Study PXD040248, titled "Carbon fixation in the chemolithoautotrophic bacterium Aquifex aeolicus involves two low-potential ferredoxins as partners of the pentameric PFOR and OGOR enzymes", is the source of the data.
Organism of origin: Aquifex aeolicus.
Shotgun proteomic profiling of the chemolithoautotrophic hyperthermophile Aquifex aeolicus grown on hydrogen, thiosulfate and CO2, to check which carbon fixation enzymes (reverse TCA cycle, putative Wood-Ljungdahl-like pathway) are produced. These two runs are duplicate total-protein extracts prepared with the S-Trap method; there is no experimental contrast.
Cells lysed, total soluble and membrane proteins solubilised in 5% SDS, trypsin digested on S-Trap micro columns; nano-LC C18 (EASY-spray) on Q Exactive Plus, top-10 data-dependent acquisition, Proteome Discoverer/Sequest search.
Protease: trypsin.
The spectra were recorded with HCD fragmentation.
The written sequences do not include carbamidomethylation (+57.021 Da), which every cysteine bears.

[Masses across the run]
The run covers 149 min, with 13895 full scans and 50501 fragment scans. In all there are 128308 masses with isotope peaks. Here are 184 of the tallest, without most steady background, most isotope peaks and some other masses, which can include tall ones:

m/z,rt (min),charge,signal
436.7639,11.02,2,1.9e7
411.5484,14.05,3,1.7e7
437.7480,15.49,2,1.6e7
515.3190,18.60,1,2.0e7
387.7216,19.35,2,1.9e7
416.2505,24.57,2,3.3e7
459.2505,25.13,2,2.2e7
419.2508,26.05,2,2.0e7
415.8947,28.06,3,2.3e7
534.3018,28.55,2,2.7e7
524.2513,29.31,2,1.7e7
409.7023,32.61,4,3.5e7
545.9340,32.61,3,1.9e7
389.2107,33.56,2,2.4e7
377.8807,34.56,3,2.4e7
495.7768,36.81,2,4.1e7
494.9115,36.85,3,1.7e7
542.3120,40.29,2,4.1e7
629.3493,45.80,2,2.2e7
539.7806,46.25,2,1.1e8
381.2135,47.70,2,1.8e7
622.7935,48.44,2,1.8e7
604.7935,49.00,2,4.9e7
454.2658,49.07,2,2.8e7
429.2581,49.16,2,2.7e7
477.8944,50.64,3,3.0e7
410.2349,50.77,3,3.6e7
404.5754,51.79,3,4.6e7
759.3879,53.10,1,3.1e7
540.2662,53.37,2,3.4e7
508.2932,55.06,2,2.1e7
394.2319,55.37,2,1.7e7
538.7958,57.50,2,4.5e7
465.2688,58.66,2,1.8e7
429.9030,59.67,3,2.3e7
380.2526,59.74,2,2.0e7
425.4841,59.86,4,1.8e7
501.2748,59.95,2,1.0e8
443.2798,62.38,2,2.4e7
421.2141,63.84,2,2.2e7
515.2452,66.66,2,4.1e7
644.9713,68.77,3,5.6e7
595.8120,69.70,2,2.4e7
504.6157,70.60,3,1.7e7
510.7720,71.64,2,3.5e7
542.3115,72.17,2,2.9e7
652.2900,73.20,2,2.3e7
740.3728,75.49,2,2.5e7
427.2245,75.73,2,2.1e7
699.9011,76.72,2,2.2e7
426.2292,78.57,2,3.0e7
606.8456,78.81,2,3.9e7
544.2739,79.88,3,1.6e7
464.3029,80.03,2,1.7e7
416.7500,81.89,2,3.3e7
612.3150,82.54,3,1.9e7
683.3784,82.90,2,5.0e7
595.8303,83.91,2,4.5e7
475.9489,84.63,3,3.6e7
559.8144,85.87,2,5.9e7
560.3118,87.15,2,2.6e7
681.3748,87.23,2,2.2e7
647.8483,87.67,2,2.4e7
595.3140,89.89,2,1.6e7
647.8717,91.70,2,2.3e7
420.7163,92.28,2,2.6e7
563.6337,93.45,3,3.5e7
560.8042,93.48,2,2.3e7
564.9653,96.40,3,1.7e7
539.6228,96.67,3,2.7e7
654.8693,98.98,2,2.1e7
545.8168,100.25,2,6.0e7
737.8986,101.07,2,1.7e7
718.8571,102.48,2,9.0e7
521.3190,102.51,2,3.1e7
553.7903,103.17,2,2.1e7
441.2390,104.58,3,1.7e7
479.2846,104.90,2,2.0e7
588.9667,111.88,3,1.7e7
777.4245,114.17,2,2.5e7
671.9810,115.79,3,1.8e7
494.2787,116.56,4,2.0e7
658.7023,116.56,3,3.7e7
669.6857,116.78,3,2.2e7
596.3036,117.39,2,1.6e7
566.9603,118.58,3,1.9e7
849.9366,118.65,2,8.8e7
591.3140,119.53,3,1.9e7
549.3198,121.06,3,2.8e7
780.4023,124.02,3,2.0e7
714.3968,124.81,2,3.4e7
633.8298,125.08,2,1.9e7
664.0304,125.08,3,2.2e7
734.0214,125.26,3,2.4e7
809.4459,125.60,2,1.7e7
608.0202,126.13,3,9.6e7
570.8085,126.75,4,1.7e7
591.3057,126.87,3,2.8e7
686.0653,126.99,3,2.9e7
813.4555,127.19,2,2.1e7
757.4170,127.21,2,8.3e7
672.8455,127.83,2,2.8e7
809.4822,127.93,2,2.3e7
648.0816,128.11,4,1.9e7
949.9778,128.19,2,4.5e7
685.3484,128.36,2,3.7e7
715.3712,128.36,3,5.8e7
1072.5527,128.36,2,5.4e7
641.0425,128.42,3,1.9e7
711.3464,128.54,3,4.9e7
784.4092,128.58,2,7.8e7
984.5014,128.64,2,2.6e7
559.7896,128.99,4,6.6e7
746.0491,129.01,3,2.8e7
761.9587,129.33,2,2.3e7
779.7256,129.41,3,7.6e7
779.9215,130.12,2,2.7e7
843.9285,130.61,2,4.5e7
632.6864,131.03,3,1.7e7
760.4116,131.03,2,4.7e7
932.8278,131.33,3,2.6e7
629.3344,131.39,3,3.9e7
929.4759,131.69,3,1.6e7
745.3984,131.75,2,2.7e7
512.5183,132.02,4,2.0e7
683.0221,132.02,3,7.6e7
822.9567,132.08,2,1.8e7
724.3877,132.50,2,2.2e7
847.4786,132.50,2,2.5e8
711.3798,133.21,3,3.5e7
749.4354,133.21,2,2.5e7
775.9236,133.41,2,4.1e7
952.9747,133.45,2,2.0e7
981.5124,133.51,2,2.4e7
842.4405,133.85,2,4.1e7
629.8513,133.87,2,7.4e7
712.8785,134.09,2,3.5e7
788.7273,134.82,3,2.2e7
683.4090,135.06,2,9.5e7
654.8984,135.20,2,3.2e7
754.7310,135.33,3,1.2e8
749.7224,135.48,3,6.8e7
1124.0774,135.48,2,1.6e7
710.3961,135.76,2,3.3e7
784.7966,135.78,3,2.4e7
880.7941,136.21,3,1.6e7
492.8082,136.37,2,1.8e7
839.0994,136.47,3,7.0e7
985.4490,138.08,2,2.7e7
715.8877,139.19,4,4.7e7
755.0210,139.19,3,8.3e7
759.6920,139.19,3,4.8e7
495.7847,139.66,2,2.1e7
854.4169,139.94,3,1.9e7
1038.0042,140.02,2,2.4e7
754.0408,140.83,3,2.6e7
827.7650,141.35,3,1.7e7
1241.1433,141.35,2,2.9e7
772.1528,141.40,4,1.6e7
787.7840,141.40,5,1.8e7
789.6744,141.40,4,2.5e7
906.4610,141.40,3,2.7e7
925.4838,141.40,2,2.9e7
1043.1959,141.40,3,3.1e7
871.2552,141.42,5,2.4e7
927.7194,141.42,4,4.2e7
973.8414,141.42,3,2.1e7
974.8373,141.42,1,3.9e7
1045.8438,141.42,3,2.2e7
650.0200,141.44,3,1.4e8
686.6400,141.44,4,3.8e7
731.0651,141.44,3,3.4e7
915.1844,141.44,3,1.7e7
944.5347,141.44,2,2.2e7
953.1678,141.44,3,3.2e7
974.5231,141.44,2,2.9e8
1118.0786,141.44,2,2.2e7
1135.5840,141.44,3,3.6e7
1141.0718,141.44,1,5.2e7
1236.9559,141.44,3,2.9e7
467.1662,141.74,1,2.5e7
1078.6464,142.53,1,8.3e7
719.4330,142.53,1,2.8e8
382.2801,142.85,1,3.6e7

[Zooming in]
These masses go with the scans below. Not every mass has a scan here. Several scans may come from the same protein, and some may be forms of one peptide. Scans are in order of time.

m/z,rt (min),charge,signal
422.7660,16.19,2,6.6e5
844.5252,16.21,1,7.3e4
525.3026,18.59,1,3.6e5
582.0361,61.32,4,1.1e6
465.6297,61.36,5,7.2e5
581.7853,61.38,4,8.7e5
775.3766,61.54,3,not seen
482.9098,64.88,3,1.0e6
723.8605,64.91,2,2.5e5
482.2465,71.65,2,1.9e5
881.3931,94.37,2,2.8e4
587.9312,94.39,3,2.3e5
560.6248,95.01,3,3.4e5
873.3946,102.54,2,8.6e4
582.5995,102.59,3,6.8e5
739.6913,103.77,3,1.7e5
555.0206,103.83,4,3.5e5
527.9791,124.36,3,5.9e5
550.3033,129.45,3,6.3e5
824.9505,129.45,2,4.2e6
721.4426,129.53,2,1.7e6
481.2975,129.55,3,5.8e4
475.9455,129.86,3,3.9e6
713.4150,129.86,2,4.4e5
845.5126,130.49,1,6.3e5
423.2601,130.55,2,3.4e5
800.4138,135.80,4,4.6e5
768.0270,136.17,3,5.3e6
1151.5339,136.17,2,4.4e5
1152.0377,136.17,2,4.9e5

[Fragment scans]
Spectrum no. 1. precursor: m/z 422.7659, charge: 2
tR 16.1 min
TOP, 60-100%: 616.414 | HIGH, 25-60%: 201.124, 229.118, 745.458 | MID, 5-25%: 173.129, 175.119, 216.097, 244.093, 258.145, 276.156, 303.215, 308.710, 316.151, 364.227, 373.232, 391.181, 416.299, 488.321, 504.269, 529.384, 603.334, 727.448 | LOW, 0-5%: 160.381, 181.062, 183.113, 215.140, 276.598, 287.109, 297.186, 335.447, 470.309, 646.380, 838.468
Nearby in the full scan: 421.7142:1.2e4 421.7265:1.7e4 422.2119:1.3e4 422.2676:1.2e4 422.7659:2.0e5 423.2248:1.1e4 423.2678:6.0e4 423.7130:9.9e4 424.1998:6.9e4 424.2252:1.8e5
What each peak is: 616.41: y5+, 201.12: a2+, 229.12: b2+, 745.46: y6+, 364.23: y6-H2O++, 416.30: y3+, 373.23: y6++, 727.45: y6-H2O+, 529.38: y4+, 316.15: b3+, 308.71: y5++, 303.22: y2+, 470.31: int SIIR
Matches:
  VESIIRK: confident, 99%

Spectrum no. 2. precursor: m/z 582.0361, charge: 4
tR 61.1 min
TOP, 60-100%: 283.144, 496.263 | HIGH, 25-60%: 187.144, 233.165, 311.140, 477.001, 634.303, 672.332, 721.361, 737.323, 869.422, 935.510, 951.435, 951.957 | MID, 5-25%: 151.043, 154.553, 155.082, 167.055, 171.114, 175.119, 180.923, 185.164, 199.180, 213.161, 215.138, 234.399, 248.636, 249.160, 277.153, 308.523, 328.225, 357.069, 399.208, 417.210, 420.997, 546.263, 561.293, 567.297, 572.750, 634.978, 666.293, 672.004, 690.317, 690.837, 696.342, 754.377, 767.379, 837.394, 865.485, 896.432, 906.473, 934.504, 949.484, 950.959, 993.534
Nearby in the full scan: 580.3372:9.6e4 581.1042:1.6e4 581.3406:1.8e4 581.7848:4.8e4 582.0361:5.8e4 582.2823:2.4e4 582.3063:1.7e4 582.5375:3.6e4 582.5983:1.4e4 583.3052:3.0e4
What each peak is: 283.14: a2+, 496.26: y4+, 672.33: y17+++ 13C, 869.42: y15++, 311.14: b2+, 634.30: y16+++, 896.43: y8+, 399.21: y3+, 672.00: y17+++, 767.38: y7+, 567.30: y5+, 248.64: y4++, 561.29: y10++, 754.38: y13++, 950.96: y16++, 175.12: y1+, 696.34: y6+, 546.26: y14+++
Matches:
  YFLYTEKEEPKEAEAPSHR with an M+1 precursor: confident, 99%

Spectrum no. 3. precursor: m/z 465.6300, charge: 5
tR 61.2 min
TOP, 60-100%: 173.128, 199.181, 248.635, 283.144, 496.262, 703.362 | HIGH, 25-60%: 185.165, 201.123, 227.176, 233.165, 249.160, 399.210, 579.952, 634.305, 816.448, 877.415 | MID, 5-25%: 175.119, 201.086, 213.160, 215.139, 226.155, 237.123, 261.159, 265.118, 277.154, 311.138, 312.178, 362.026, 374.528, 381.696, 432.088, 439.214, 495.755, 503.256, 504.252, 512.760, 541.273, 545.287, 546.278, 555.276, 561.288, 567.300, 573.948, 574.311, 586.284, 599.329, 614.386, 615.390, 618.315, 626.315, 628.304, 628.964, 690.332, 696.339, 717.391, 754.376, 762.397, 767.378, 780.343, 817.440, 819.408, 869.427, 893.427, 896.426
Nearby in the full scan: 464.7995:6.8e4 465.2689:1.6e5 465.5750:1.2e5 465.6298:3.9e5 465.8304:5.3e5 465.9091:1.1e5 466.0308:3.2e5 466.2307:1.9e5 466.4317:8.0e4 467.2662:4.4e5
What each peak is: 496.26: y4+, 283.14: a2+, 248.64: y4++, 399.21: y3+, 634.31: y16+++, 579.95: y15+++, 567.30: y5+, 311.14: b2+, 175.12: y1+, 626.32: int PKEAEA, 312.18: y2+, 561.29: y10++, 767.38: y7+, 374.53: y10+++, 504.25: y9-NH3++, 896.43: y8+, 754.38: y13++, 696.34: y6+, 503.26: y13+++, 869.43: y15++, 512.76: y9++, 555.28: int PKEAE, 690.33: y12++
Matches:
  YFLYTEKEEPKEAEAPSHR: confident, 99%

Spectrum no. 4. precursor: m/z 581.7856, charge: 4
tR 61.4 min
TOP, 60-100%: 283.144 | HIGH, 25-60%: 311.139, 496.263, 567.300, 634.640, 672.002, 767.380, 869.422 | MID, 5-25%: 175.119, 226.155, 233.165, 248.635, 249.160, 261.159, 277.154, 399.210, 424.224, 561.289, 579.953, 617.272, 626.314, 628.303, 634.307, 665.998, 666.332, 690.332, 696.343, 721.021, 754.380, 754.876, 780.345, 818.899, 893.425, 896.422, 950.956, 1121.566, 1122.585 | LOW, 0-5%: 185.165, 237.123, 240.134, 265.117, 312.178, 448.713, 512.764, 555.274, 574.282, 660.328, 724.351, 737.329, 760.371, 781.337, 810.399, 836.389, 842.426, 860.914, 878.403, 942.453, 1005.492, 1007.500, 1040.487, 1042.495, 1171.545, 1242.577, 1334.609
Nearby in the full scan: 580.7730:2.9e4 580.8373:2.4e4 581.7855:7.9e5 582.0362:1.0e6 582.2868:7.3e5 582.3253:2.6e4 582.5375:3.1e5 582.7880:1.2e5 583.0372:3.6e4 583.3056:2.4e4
The same neutral mass as scan 3, at another charge and at about the same time. Recurring here: scan 3's y8+, y9++, y10++, y12++, y13++, y15++, y15+++ and y16+++.
What each peak is: 283.14: a2+, 496.26: y4+, 311.14: b2+, 869.42: y15++, 672.00: y17+++, 634.64: y16+++ 13C, 567.30: y5+, 767.38: y7+, 950.96: y16++, 249.16: int LY-CO, 896.42: y8+, 634.31: y16+++, 561.29: y10++, 248.64: y4++, 233.17: int FL-CO, 696.34: y6+, 721.02: y18+++, 399.21: y3+, 754.88: y13++ 13C, 175.12: y1+, 1121.57: y10+, 277.15: int LY, 754.38: y13++, 579.95: y15+++, 818.90: y14++, 626.31: int PKEAEA, 261.16: int FL, 424.22: b3+, 226.16: int PK, 690.33: y12++, 312.18: y2+, 555.27: int PKEAE, 512.76: y9++, 878.40: y8-H2O+, 237.12: int YT-CO, 860.91: y15-NH3++, 1007.50: y17++, 448.71: y8++, 265.12: int YT
Matches:
  YFLYTEKEEPKEAEAPSHR: confident, 99%

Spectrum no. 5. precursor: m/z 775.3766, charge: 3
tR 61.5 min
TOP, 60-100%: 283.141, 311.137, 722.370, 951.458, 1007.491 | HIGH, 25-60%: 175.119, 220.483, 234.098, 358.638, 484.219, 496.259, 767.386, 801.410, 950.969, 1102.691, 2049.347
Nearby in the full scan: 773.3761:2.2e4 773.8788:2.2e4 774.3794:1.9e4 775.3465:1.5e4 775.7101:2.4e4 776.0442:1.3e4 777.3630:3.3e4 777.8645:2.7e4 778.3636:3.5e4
Same neutral mass as scan 4, in a different charge state and at about the same time. The peaks in common include that scan's b2+, y1+, y4+, y7+, y16++ and y17++.
What each peak is: 1007.49: y17++, 311.14: b2+, 283.14: a2+, 950.97: y16++, 767.39: y7+, 175.12: y1+, 496.26: y4+
Matches:
  YFLYTEKEEPKEAEAPSHR: fairly confident, 90%

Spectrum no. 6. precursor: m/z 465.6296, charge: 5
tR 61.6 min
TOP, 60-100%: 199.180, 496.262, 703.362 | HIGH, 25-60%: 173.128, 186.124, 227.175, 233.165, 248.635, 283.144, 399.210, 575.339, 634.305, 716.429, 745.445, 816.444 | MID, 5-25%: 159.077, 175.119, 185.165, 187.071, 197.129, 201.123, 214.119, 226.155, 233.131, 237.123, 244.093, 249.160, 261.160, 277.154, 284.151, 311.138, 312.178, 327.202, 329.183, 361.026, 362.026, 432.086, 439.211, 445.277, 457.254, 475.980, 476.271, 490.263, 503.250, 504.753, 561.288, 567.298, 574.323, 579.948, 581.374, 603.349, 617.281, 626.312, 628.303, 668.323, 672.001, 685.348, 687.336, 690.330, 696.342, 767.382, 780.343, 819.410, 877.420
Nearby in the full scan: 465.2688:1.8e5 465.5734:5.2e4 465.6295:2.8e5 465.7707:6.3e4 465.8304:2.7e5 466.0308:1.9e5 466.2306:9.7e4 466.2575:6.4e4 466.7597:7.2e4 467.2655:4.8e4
The same neutral mass as scan 4, at another charge and at about the same time. Recurring here: that scan's y5+, y6+, y7+, y10++, y12++, y15+++, y16+++ and y17+++.
What each peak is: 496.26: y4+, 283.14: a2+, 248.64: y4++, 399.21: y3+, 634.31: y16+++, 175.12: y1+, 284.15: y5++, 567.30: y5+, 579.95: y15+++, 561.29: y10++, 696.34: y6+, 311.14: b2+, 767.38: y7+, 329.18: int KEA, 312.18: y2+, 626.31: int PKEAEA, 503.25: y13+++, 672.00: y17+++, 690.33: y12++
Matches:
  YFLYTEKEEPKEAEAPSHR: confident, 99%
Likely co-fragmented peptide: ILEELNAK, 2+, precursor 465.27. Ions: 227.18: b2+, 445.28: y4+, 574.32: y5+, 703.36: y6+, 816.44: y7+

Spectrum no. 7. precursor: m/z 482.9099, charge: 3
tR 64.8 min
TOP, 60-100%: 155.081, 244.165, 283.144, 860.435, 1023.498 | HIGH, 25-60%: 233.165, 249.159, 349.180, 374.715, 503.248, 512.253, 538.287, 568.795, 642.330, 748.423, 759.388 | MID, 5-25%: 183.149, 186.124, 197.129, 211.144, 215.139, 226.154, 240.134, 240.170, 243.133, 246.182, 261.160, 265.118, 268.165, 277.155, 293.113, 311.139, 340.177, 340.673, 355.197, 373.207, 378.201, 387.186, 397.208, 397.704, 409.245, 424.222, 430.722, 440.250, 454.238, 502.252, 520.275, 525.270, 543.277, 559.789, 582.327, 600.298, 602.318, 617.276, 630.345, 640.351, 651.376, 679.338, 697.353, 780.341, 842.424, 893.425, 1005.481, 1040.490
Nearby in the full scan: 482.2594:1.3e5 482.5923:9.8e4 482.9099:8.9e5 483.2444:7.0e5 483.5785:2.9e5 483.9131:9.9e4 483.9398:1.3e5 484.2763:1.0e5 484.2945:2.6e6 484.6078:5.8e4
Against scan 4, the neutral mass is about 877.41 Da lighter. The peaks in common include that scan's b2+ and b3+. Moved by the same mass, divided by the ion's charge: that scan's y10+ to 244.17 (y2+ here), y15++ to 430.72 (y7++ here), y16++ to 512.25 (y8++ here), y17++ to 568.80 (y9++ here).
What each peak is: 283.14: a2+, 860.44: y7+, 244.17: y2+, 1023.50: y8+, 568.80: y9++, 233.17: int FL-CO, 512.25: y8++, 249.16: int LY-CO, 642.33: y10++, 759.39: y6+, 503.25: y8-H2O++, 261.16: int FL, 430.72: y7++, 630.35: y5+, 311.14: b2+, 559.79: y9-H2O++, 226.15: y2-H2O+, 502.25: y4+, 277.16: int LY, 355.20: y3-H2O+, 1005.48: y8-H2O+, 373.21: y3+, 424.22: b3+, 265.12: int YT, 842.42: y7-H2O+, 525.27: int FLYT, 387.19: int EKE, 378.20: int LYT
Matches:
  YFLYTEKEEPK: confident, 99%

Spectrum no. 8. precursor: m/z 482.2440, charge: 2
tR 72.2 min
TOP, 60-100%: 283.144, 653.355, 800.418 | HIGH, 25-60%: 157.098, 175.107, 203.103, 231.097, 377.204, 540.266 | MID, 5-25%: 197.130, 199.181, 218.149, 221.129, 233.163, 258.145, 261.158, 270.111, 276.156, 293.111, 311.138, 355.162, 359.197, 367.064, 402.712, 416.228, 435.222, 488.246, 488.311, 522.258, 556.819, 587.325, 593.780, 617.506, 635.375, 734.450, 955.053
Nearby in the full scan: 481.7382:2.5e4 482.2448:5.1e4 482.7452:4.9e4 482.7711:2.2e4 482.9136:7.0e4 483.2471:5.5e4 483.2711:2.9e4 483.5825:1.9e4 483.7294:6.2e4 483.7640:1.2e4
Compared with scan 7, this peptide measures about 483.23 Da lighter. The peaks in common include scan 7's b2+. Shifted by that mass: that scan's y6+ to 276.16 (y2+ here), y7+ to 377.20 (y3+ here), y8+ to 540.27 (y4+ here).
What each peak is: 283.14: a2+, 653.36: y5+, 800.42: y6+, 377.20: y3+, 203.10: int TE-CO, 231.10: int TE, 540.27: y4+, 311.14: b2+, 258.15: y2-H2O+, 261.16: int FL, 233.16: int FL-CO, 276.16: y2+, 359.20: y3-H2O+, 522.26: y4-H2O+
Matches:
  YFLYTEK: confident, 99%

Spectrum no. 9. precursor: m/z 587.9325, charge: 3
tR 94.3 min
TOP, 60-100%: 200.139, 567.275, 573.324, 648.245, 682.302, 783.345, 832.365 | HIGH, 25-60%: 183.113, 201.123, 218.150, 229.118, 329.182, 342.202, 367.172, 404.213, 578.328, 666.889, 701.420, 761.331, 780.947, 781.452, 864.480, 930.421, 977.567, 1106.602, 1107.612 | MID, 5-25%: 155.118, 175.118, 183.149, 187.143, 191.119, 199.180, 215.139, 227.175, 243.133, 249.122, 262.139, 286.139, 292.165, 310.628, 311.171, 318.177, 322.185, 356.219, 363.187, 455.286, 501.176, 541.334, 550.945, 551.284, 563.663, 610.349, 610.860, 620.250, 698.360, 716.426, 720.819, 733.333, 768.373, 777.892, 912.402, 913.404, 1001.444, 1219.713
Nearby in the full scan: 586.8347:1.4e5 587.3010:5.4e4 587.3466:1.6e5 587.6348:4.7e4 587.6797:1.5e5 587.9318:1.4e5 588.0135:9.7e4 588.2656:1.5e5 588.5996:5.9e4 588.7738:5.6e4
What each peak is: 832.37: b7+, 783.35: y7+, 648.25: b5+, 682.30: y6+, 567.28: y5+, 761.33: b6+, 218.15: y2+, 404.21: y4+, 201.12: y2-NH3+, 930.42: y8+, 329.18: y3-H2O+, 501.18: b4+, 1001.44: y9+, 733.33: a6+, 913.40: y8-NH3+, 620.25: a5+, 912.40: y8-H2O+
Matches:
  M[+15.9949]SHEFIAFTDYGEAK: confident, 98%
Likely co-fragmented peptide: AKEVLLEIYKPITDK, 3+, precursor 587.35. Ions: 200.14: b2+, 262.14: y2+, 363.19: y3+, 541.33: b5+, 573.32: y5+, 701.42: y6+, 864.48: y7+, 977.57: y8+, 1106.60: y9+

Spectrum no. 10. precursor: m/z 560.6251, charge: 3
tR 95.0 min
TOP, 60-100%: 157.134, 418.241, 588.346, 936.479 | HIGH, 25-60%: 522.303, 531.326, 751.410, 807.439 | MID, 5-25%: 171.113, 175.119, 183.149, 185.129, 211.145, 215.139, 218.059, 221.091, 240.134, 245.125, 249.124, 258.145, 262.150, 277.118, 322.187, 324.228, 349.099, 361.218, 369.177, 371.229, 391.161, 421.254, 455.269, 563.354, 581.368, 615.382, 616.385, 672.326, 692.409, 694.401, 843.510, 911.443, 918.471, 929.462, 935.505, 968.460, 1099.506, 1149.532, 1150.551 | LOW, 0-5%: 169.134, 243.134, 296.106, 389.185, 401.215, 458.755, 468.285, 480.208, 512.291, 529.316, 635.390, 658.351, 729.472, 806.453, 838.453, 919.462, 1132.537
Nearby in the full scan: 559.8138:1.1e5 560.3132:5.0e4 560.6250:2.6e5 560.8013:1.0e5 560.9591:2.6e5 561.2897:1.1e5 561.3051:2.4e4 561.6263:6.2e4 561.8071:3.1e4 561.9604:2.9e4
What each peak is: 418.24: y4+, 588.35: y6+, 751.41: y7+, 531.33: y5+, 968.46: y9+, 240.13: b2-H2O+, 175.12: y1+, 211.15: int PI, 183.15: int PI-CO, 324.23: int PII, 911.44: y8+, 262.15: y2+, 929.46: b8+, 218.06: int GC, 361.22: y3+, 258.15: b2+, 1099.51: y10+, 1149.53: b10+, 171.11: int GI, 221.09: int YG, 563.35: b5-H2O+, 245.13: y2-NH3+, 349.10: int MGC, 672.33: int PIIMGC, 694.40: b6-H2O+, 581.37: b5+, 455.27: int PIIM, 401.22: y4-NH3+, 468.29: b4+, 512.29: int PIIMG
Matches:
  EKPIIMGCYGIGVSR: confident, 99%

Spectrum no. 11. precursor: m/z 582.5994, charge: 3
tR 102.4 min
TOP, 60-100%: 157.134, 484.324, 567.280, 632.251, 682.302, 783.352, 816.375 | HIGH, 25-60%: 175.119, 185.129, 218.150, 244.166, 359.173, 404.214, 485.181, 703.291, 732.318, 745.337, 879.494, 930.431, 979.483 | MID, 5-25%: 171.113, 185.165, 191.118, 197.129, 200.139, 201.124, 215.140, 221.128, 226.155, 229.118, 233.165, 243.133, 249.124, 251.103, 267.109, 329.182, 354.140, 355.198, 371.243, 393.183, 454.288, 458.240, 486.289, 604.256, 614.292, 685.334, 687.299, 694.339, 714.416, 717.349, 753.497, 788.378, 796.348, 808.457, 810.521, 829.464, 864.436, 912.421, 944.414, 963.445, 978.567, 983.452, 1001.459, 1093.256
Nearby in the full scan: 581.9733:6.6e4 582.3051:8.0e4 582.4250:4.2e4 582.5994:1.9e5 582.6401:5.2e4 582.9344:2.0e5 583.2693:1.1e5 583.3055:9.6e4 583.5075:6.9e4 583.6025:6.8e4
Relative to scan 9, the neutral mass is about 16.00 Da lighter. Shared peaks include scan 9's y2+, y4+, y5+, y6+, y7+, y8+ and y9+. Moved by the same mass: scan 9's b4+ to 485.18, b5+ to 632.25, b6+ to 745.34, b7+ to 816.38.
What each peak is: 783.35: y7+, 567.28: y5+, 157.13: int IA-CO, 682.30: y6+, 632.25: b5+, 816.38: b7+, 404.21: y4+, 218.15: y2+, 930.43: y8+, 745.34: b6+, 185.13: int IA, 485.18: b4+, 1001.46: y9+, 912.42: y8-H2O+, 201.12: y2-NH3+, 604.26: a5+, 249.12: int FT, 983.45: y9-H2O+, 200.14: y2-H2O+, 329.18: y3-H2O+, 221.13: int FT-CO, 354.14: int SHE, 963.45: b8+, 267.11: int HE, 788.38: a7+
Matches:
  MSHEFIAFTDYGEAK: confident, 99%

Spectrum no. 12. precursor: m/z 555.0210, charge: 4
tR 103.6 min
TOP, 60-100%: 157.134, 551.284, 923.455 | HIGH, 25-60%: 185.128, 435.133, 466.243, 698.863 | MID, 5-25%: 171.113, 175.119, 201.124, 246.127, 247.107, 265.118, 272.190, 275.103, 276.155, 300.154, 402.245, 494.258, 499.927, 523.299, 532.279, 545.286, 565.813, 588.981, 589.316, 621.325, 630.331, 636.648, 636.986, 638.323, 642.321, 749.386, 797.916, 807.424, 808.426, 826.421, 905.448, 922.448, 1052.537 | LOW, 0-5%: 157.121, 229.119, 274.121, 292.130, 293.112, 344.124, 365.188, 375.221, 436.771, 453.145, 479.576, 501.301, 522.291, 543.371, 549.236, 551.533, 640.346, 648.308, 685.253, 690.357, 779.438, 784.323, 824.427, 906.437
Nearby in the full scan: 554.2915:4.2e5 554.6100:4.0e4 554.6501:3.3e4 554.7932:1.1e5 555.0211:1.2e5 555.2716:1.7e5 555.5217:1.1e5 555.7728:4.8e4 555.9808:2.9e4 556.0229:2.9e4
What each peak is: 551.28: y14+++, 435.13: b3-H2O+, 466.24: y11+++, 698.86: y11++, 532.28: y13+++, 826.42: y14++, 265.12: a2+, 246.13: int CL-CO, 589.32: y15+++ 13C, 630.33: y10++, 749.39: y12++, 588.98: y15+++, 642.32: y16+++, 272.19: y4++, 175.12: y1+, 275.10: b2-H2O+, 565.81: y9++, 499.93: y12+++, 797.92: y13++, 201.12: int DL-CO, 171.11: int LG, 621.33: y10-H2O++, 543.37: y4+, 229.12: int DL, 436.77: y7++, 293.11: b2+, 453.15: b3+, 690.36: y11-NH3++, 274.12: int CL
Matches:
  EYCLGPTHEEEITDLVRR: confident, 99%
Likely co-fragmented peptide: AIDGLDFVEK, 2+, precursor 553.79. Ions: 185.13: b2+, 276.16: y2+, 300.15: b3+, 375.22: y3+, 522.29: y4+, 807.42: y7+, 922.45: y8+

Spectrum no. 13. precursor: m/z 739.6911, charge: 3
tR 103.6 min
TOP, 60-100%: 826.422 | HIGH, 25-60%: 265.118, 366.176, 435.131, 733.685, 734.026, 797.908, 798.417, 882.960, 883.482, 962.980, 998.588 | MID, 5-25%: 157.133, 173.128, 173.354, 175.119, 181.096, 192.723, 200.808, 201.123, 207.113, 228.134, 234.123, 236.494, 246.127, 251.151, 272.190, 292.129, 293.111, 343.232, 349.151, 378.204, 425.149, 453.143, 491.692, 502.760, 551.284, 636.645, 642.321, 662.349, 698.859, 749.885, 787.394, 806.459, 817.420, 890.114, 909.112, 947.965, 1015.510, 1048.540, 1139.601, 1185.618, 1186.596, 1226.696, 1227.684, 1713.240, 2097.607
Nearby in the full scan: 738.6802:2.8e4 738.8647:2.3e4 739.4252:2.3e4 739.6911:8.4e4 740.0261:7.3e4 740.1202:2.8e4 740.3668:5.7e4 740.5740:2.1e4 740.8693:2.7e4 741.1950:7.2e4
The same neutral mass as scan 12, in a different charge state and at about the same time. Shared peaks include scan 12's b2+, b3+, y1+, y4++, y11++, y13++, y14++ and y16+++.
What each peak is: 826.42: y14++, 882.96: y15++, 265.12: a2+, 797.91: y13++, 962.98: y16++, 733.69: p-H2O+++, 435.13: b3-H2O+, 175.12: y1+, 642.32: y16+++, 698.86: y11++, 293.11: b2+, 453.14: b3+, 817.42: y14-H2O++, 425.15: a3+, 272.19: y4++
Matches:
  EYCLGPTHEEEITDLVRR: fairly confident, 90%

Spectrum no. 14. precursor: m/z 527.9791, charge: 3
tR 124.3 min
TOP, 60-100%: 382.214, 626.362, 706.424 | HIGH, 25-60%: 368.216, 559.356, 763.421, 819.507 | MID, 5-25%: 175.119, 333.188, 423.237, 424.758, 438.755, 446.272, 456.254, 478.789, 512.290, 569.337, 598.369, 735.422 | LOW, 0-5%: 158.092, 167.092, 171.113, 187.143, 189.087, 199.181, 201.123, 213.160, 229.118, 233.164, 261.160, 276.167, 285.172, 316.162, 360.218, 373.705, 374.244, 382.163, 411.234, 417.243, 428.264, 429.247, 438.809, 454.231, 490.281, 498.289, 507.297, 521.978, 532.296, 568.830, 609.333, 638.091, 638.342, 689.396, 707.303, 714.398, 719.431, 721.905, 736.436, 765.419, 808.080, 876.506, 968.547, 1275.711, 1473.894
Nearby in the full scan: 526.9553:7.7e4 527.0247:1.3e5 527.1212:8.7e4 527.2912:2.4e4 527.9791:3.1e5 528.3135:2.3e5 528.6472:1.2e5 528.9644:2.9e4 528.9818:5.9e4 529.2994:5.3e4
What each peak is: 706.42: y6+, 382.21: b7++, 626.36: b6+, 763.42: b7+, 819.51: y7+, 559.36: y5+, 438.76: b8++, 446.27: y4+, 333.19: y3+, 512.29: b9++, 175.12: y1+, 569.34: b5+, 456.25: b4+, 735.42: a7+, 478.79: y8++, 598.37: a6+, 261.16: int IF, 568.83: b10++, 233.16: int IF-CO, 689.40: y6-NH3+, 498.29: y9-H2O++, 609.33: b6-NH3+, 276.17: y2+, 374.24: int IFL, 429.25: y4-NH3+, 316.16: y3-NH3+, 158.09: y1-NH3+, 521.98: p-H2O+++, 876.51: b8+, 507.30: y9++, 285.17: b5++, 428.26: y4-H2O+, 171.11: int GL
Matches:
  RGLELGHIFLLGTR: fairly confident, 90%
  RGLEIGHIFLLGTR: doubtful, 10%
Mass alone cannot separate the I and L versions.

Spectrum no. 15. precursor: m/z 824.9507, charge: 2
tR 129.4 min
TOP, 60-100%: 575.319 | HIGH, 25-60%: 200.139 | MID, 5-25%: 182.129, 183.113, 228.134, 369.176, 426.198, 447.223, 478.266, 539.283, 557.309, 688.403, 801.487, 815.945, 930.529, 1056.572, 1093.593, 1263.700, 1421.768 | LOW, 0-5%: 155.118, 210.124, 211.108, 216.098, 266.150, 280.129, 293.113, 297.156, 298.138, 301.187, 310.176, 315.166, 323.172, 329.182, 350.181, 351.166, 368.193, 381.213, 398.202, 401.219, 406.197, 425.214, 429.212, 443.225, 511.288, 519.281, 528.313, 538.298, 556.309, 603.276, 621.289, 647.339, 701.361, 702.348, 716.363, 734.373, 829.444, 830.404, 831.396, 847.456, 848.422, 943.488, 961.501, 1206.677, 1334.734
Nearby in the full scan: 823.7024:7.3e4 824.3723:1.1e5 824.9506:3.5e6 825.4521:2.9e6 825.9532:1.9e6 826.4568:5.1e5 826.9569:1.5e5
What each peak is: 575.32: y5+, 200.14: a2+, 1093.59: y9+, 426.20: b5-NH3+, 1421.77: y13+, 228.13: b2+, 688.40: y6+, 815.95: p-H2O++, 478.27: y4+, 1263.70: y11+, 930.53: y8+, 1056.57: b10-H2O+, 539.28: b6-NH3+, 369.18: b4-NH3+, 801.49: y7+, 943.49: b9-H2O+, 315.17: b3+, 297.16: b3-H2O+, 429.21: int PPAY, 210.12: b2-H2O+, 266.15: int PPA, 310.18: y2+, 406.20: int IYE, 298.14: b3-NH3+, 1334.73: y12+, 830.40: b8-H2O+, 368.19: b4-H2O+, 425.21: b5-H2O+, 538.30: b6-H2O+, 1206.68: y10+, 211.11: b2-NH3+, 831.40: b8-NH3+, 443.23: b5+, 702.35: b7-NH3+, 293.11: int YE, 216.10: int SAG, 329.18: int SAGI, 556.31: b6+, 961.50: b9+, 381.21: y3+, 528.31: a6+, 701.36: b7-H2O+, 848.42: b8+, 519.28: int IYEL
Matches:
  QVSAGIYELLPPAYK: confident, 99%

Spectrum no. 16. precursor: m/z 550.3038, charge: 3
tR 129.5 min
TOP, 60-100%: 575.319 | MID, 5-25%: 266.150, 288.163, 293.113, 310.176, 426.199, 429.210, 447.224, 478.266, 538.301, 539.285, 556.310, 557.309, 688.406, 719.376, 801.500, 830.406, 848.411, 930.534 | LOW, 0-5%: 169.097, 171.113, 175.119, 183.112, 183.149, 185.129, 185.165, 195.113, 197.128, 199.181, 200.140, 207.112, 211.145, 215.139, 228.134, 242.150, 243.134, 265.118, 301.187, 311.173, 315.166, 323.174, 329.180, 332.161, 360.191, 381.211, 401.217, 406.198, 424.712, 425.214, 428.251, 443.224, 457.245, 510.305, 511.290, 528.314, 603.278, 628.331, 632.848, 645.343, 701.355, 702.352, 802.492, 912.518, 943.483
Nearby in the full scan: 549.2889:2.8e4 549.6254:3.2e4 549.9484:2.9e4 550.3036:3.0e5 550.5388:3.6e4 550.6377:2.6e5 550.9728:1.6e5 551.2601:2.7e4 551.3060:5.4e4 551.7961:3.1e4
The same neutral mass as scan 15, in a different charge state and at about the same time. Recurring here: that scan's b6+, b8+, y2+, y3+, y4+, y5+, y6+ and y8+.
What each peak is: 575.32: y5+, 478.27: y4+, 293.11: int YE, 688.41: y6+, 848.41: b8+, 556.31: b6+, 830.41: b8-H2O+, 288.16: y5++, 426.20: b5-NH3+, 538.30: b6-H2O+, 719.38: b7+, 539.29: b6-NH3+, 429.21: int PPAY, 310.18: y2+, 930.53: y8+, 266.15: int PPA, 425.21: b5-H2O+, 443.22: b5+, 200.14: a2+, 228.13: b2+, 528.31: a6+, 215.14: int EL-CO, 702.35: b7-NH3+, 406.20: int IYE, 943.48: b9-H2O+, 169.10: int PA, 243.13: int EL, 701.36: b7-H2O+, 211.15: int LP, 329.18: int SAGI, 242.15: int AGI, 381.21: y3+, 171.11: int GI, 265.12: int YE-CO, 183.15: int LP-CO, 332.16: int PAY, 912.52: y8-H2O+, 315.17: b3+, 195.11: int PP
Matches:
  QVSAGIYELLPPAYK: confident, 99%

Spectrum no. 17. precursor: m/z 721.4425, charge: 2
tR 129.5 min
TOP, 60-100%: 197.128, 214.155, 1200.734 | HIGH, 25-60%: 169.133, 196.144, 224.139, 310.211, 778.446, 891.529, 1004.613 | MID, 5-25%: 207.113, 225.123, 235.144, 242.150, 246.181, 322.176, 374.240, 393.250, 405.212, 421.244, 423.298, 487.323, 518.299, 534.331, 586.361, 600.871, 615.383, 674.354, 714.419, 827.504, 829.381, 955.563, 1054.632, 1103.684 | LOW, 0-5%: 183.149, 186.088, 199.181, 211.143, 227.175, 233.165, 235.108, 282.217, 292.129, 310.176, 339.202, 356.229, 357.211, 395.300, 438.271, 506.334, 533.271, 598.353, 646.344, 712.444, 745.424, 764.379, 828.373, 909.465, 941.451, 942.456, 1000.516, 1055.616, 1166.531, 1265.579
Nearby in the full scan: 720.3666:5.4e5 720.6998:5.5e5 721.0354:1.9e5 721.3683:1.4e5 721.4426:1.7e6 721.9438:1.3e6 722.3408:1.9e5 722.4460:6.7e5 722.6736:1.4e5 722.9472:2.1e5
What each peak is: 1200.73: y10+, 197.13: int PV, 214.16: a2+, 1004.61: y8+, 169.13: int PV-CO, 891.53: y7+, 778.45: y6+, 310.21: int LPV, 224.14: b2-H2O+, 242.15: b2+, 600.87: y10++, 421.24: b4-NH3+, 615.38: y5+, 487.32: y4+, 714.42: int PVILYQ, 322.18: b3-NH3+, 1103.68: y9+, 423.30: int LPVI, 374.24: y3+, 827.50: b7+, 405.21: int LYQ, 955.56: b8+, 246.18: y2+, 534.33: b5-NH3+, 518.30: int ILYQ, 586.36: int PVILY, 225.12: b2-NH3+, 339.20: b3+, 598.35: y5-NH3+, 356.23: y3-H2O+, 533.27: int YQIQ, 183.15: int LP-CO, 357.21: y3-NH3+, 292.13: int YQ, 199.18: int IL-CO, 438.27: b4+, 211.14: int LP, 227.18: int IL
Matches:
  QLPVILYQIQVK: confident, 99%

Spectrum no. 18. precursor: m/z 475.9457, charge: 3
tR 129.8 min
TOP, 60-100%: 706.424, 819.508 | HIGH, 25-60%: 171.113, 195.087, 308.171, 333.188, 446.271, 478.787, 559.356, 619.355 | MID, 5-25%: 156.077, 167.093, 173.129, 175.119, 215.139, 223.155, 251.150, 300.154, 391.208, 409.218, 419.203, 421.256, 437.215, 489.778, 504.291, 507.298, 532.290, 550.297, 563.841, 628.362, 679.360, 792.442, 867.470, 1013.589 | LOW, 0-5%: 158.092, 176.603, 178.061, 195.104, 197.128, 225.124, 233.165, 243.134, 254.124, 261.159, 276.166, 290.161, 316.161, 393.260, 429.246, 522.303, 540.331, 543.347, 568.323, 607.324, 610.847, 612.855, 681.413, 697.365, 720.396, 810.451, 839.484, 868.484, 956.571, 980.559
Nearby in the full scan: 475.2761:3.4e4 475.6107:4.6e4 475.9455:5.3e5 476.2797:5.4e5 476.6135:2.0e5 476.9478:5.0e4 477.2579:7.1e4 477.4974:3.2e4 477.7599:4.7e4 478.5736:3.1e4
Compared with scan 14, the neutral mass is about 156.10 Da lighter. Recurring here: scan 14's y2+, y3+, y4+, y5+, y6+, y7+, y8++ and y9++. Moved by the same mass: scan 14's b4+ to 300.15 (b3+ here), b7+ to 607.32 (b6+ here).
What each peak is: 706.42: y6+, 819.51: y7+, 333.19: y3+, 619.36: y11-H2O++, 446.27: y4+, 171.11: b2+, 308.17: int LGH, 559.36: y5+, 478.79: y8++, 195.09: int GH, 507.30: y9++, 628.36: y11++, 437.22: int ELGH, 215.14: int LE-CO, 1013.59: y9+, 563.84: y10++, 175.12: y1+, 167.09: int GH-CO, 300.15: b3+, 867.47: b8+, 223.16: int HI-CO, 421.26: int LGHI, 251.15: int HI, 243.13: int LE, 956.57: y8+, 429.25: y4-NH3+, 316.16: y3-NH3+, 607.32: b6+, 980.56: b9+, 225.12: int LE-H2O, 233.17: int IF-CO, 158.09: y1-NH3+, 261.16: int IF, 276.17: y2+
Matches:
  GLELGHIFLLGTR: fairly confident, 90%
  GLEIGHIFLLGTR: doubtful, 10%
Mass alone cannot separate the I and L versions.

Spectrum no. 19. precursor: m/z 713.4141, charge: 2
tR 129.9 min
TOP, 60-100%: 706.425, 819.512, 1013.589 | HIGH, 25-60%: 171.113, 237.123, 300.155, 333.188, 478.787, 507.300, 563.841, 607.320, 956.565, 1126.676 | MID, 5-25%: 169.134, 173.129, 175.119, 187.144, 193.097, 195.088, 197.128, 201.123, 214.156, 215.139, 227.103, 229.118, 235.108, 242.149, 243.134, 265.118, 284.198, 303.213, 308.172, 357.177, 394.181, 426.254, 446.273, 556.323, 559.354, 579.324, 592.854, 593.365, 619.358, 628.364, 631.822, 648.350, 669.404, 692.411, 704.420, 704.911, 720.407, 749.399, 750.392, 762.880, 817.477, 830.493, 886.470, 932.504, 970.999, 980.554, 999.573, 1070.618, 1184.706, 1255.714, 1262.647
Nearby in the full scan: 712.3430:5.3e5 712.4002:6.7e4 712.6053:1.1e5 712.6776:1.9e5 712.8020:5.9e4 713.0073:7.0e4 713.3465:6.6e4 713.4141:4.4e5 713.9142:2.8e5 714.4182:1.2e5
Same neutral mass as scan 18, at another charge and at about the same time. Shared peaks include that scan's y6+, y7+, y8+, y8++, y9+, y9++, y10++ and y11++.
What each peak is: 706.43: y6+, 1013.59: y9+, 819.51: y7+, 171.11: b2+, 300.16: b3+, 956.57: y8+, 1126.68: y10+, 563.84: y10++, 607.32: b6+, 478.79: y8++, 507.30: y9++, 333.19: y3+, 720.41: b7+, 175.12: y1+, 559.35: y5+, 579.32: a6+, 446.27: y4+, 628.36: y11++, 1255.71: y11+, 619.36: y11-H2O++, 215.14: int LE-CO, 308.17: int LGH, 980.55: b9+, 243.13: int LE, 195.09: int GH, 284.20: int LLG, 692.41: a7+
Matches:
  GLELGHIFLLGTR: fairly confident, 90%
  GLEIGHIFLLGTR: doubtful, 10%
Mass alone cannot separate the I and L versions.

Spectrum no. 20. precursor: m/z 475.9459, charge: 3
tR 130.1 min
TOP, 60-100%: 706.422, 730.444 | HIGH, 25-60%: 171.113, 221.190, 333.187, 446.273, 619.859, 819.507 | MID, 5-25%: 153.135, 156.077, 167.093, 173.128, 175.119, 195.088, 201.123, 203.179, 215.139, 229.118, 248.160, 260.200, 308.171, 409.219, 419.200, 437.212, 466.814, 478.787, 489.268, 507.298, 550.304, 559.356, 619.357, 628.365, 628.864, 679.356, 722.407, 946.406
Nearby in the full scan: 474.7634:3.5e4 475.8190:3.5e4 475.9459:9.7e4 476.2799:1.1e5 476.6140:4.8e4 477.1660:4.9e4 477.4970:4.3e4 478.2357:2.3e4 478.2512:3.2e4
The same precursor as scan 18 and at about the same time. Shared peaks include that scan's y3+, y4+, y5+, y6+, y7+, y8++, y9++ and y11++.
What each peak is: 706.42: y6+, 819.51: y7+, 171.11: b2+, 333.19: y3+, 446.27: y4+, 507.30: y9++, 308.17: int LGH, 559.36: y5+, 175.12: y1+, 619.36: y11-H2O++, 437.21: int ELGH, 195.09: int GH, 628.37: y11++, 478.79: y8++, 167.09: int GH-CO
Matches:
  GLELGHIFLLGTR: fairly confident, 90%
  GLEIGHIFLLGTR: doubtful, 10%
Mass alone cannot separate the I and L versions.

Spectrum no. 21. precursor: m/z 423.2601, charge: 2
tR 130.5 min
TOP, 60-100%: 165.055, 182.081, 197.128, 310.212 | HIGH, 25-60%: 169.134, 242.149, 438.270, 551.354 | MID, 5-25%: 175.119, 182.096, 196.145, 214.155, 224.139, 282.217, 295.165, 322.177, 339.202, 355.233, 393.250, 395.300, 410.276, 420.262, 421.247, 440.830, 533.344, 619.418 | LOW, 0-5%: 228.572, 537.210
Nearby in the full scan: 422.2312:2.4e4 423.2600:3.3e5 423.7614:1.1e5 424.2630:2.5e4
Compared with scan 17, this peptide measures about 596.36 Da lighter. Recurring here: that scan's b2+, b3+ and b4+. Moved by the same mass: scan 17's y6+ to 182.08 (y1+ here), y7+ to 295.17 (y2+ here).
What each peak is: 182.08: y1+, 197.13: int PV, 310.21: int LPV, 169.13: int PV-CO, 438.27: b4+, 551.35: b5+, 242.15: b2+, 420.26: b4-H2O+, 224.14: b2-H2O+, 421.25: b4-NH3+, 214.16: a2+, 295.17: y2+, 533.34: b5-H2O+, 322.18: b3-NH3+, 339.20: b3+, 410.28: a4+
Matches:
  QLPVILY: confident, 99%

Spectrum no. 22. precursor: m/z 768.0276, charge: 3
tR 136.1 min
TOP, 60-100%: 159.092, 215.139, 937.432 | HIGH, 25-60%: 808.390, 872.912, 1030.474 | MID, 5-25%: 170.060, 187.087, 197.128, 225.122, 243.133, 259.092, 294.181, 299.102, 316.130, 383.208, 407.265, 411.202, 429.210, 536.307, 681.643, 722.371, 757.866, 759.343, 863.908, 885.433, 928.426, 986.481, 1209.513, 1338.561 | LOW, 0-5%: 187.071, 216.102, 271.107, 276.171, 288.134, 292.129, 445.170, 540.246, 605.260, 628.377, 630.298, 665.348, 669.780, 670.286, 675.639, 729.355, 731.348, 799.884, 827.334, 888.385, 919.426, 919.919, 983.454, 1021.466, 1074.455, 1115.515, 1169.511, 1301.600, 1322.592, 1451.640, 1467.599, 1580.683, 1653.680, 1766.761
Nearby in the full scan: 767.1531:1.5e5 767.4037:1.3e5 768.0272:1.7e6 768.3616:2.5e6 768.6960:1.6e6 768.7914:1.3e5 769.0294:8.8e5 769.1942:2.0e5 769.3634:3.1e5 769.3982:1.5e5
What each peak is: 159.09: Imm-W, 937.43: y15++, 215.14: a2+, 1030.47: y16++, 872.91: y14++, 808.39: y13++, 294.18: y2+, 722.37: y6+, 928.43: y15-H2O++, 986.48: y8+, 411.20: b3-H2O+, 757.87: y12++, 316.13: int WE, 243.13: b2+, 885.43: y7+, 863.91: y14-H2O++, 536.31: y4+, 407.27: y3+, 225.12: b2-H2O+, 259.09: int EE, 429.21: b3+, 288.13: int WE-CO, 445.17: int WEE, 1301.60: y10+, 983.45: b8-H2O+, 540.25: b4-H2O+, 1115.52: y9+, 1021.47: y16-H2O++, 276.17: y2-H2O+, 799.88: y13-NH3++, 1766.76: b14+, 187.07: int GE, 665.35: y5+, 729.36: y11++
Matches:
  ELWEETGRWETYGEELFK: confident, 99%

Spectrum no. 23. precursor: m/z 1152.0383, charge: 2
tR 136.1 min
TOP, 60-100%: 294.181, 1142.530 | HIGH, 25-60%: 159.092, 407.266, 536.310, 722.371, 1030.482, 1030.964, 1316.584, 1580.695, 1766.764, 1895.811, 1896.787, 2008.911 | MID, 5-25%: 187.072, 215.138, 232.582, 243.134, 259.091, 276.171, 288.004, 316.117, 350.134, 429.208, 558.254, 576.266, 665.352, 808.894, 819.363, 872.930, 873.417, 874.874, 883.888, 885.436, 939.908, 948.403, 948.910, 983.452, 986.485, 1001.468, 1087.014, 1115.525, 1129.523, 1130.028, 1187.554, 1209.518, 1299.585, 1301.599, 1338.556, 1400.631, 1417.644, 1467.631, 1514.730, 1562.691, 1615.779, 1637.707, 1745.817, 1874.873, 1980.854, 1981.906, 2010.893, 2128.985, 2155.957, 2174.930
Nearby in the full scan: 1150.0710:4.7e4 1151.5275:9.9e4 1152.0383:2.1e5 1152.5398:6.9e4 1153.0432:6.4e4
What each peak is: 1142.53: p-H2O++, 294.18: y2+, 1895.81: b15+, 159.09: Imm-W, 1316.58: b10+, 2008.91: b16+, 536.31: y4+, 1580.70: b12+, 407.27: y3+, 722.37: y6+, 1766.76: b14+, 1030.48: y16++, 1417.64: b11+, 2155.96: b17+, 986.49: y8+, 948.91: b15++ 13C, 1001.47: b8+, 316.12: int GEE, 276.17: y2-H2O+, 883.89: b14++, 243.13: b2+, 215.14: a2+, 1637.71: b13+, 948.40: b15++, 874.87: b14-H2O++, 885.44: y7+, 1615.78: y13+, 1301.60: y10+, 1087.01: y17++, 983.45: b8-H2O+, 187.07: int GE, 1514.73: y12+, 819.36: b13++, 1187.55: b9+, 665.35: y5+, 1400.63: b11-NH3+, 429.21: b3+, 1562.69: b12-H2O+, 939.91: b15-NH3++, 350.13: int YGE, 558.25: b4+, 1115.53: y9+, 259.09: int EE
Matches:
  ELWEETGRWETYGEELFK with an M+1 precursor: confident, 99%

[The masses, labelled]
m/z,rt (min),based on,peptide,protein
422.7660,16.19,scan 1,VESIIRK,proS
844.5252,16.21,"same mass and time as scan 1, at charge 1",VESIIRK,proS
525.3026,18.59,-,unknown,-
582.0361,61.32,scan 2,YFLYTEKEEPKEAEAPSHR with an M+1 precursor,proS
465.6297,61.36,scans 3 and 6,YFLYTEKEEPKEAEAPSHR,proS
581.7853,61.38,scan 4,YFLYTEKEEPKEAEAPSHR,proS
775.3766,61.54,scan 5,YFLYTEKEEPKEAEAPSHR,proS
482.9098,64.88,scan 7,YFLYTEKEEPK,proS
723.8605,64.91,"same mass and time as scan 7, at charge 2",YFLYTEKEEPK,proS
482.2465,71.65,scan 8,YFLYTEK,proS
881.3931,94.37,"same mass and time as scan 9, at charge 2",M[+15.9949]SHEFIAFTDYGEAK,proS
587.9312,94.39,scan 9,M[+15.9949]SHEFIAFTDYGEAK,proS
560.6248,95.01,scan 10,EKPIIMGCYGIGVSR,proS
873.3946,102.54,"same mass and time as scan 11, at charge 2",MSHEFIAFTDYGEAK,proS
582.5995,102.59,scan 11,MSHEFIAFTDYGEAK,proS
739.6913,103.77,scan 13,EYCLGPTHEEEITDLVRR,proS
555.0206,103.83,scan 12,EYCLGPTHEEEITDLVRR,proS
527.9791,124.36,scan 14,RGLELGHIFLLGTR,proS
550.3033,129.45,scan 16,QVSAGIYELLPPAYK,proS
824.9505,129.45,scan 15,QVSAGIYELLPPAYK,proS
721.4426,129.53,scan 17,QLPVILYQIQVK,proS
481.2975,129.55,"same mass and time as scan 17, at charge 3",QLPVILYQIQVK,proS
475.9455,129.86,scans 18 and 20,GLELGHIFLLGTR,proS
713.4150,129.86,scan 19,GLELGHIFLLGTR,proS
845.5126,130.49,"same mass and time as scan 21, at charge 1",QLPVILY,proS
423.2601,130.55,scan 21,QLPVILY,proS
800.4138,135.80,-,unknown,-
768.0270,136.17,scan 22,ELWEETGRWETYGEELFK,proS
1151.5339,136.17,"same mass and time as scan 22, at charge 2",ELWEETGRWETYGEELFK,proS
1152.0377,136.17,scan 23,ELWEETGRWETYGEELFK with an M+1 precursor,proS

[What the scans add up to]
- Scans 1, 2, 3, 4, 5, 6, 7, 8, 9, 10, 11, 12, 13, 14, 15, 16, 17, 18, 19, 20, 21, 22 and 23: 13 peptides of Proline--tRNA ligase (proS, O66690). These scans cover residues 6-24, 34-48, 53-59, 78-95, 103-120, 127-138, 206-220, 404-417 and 433-447 of its 570 residues.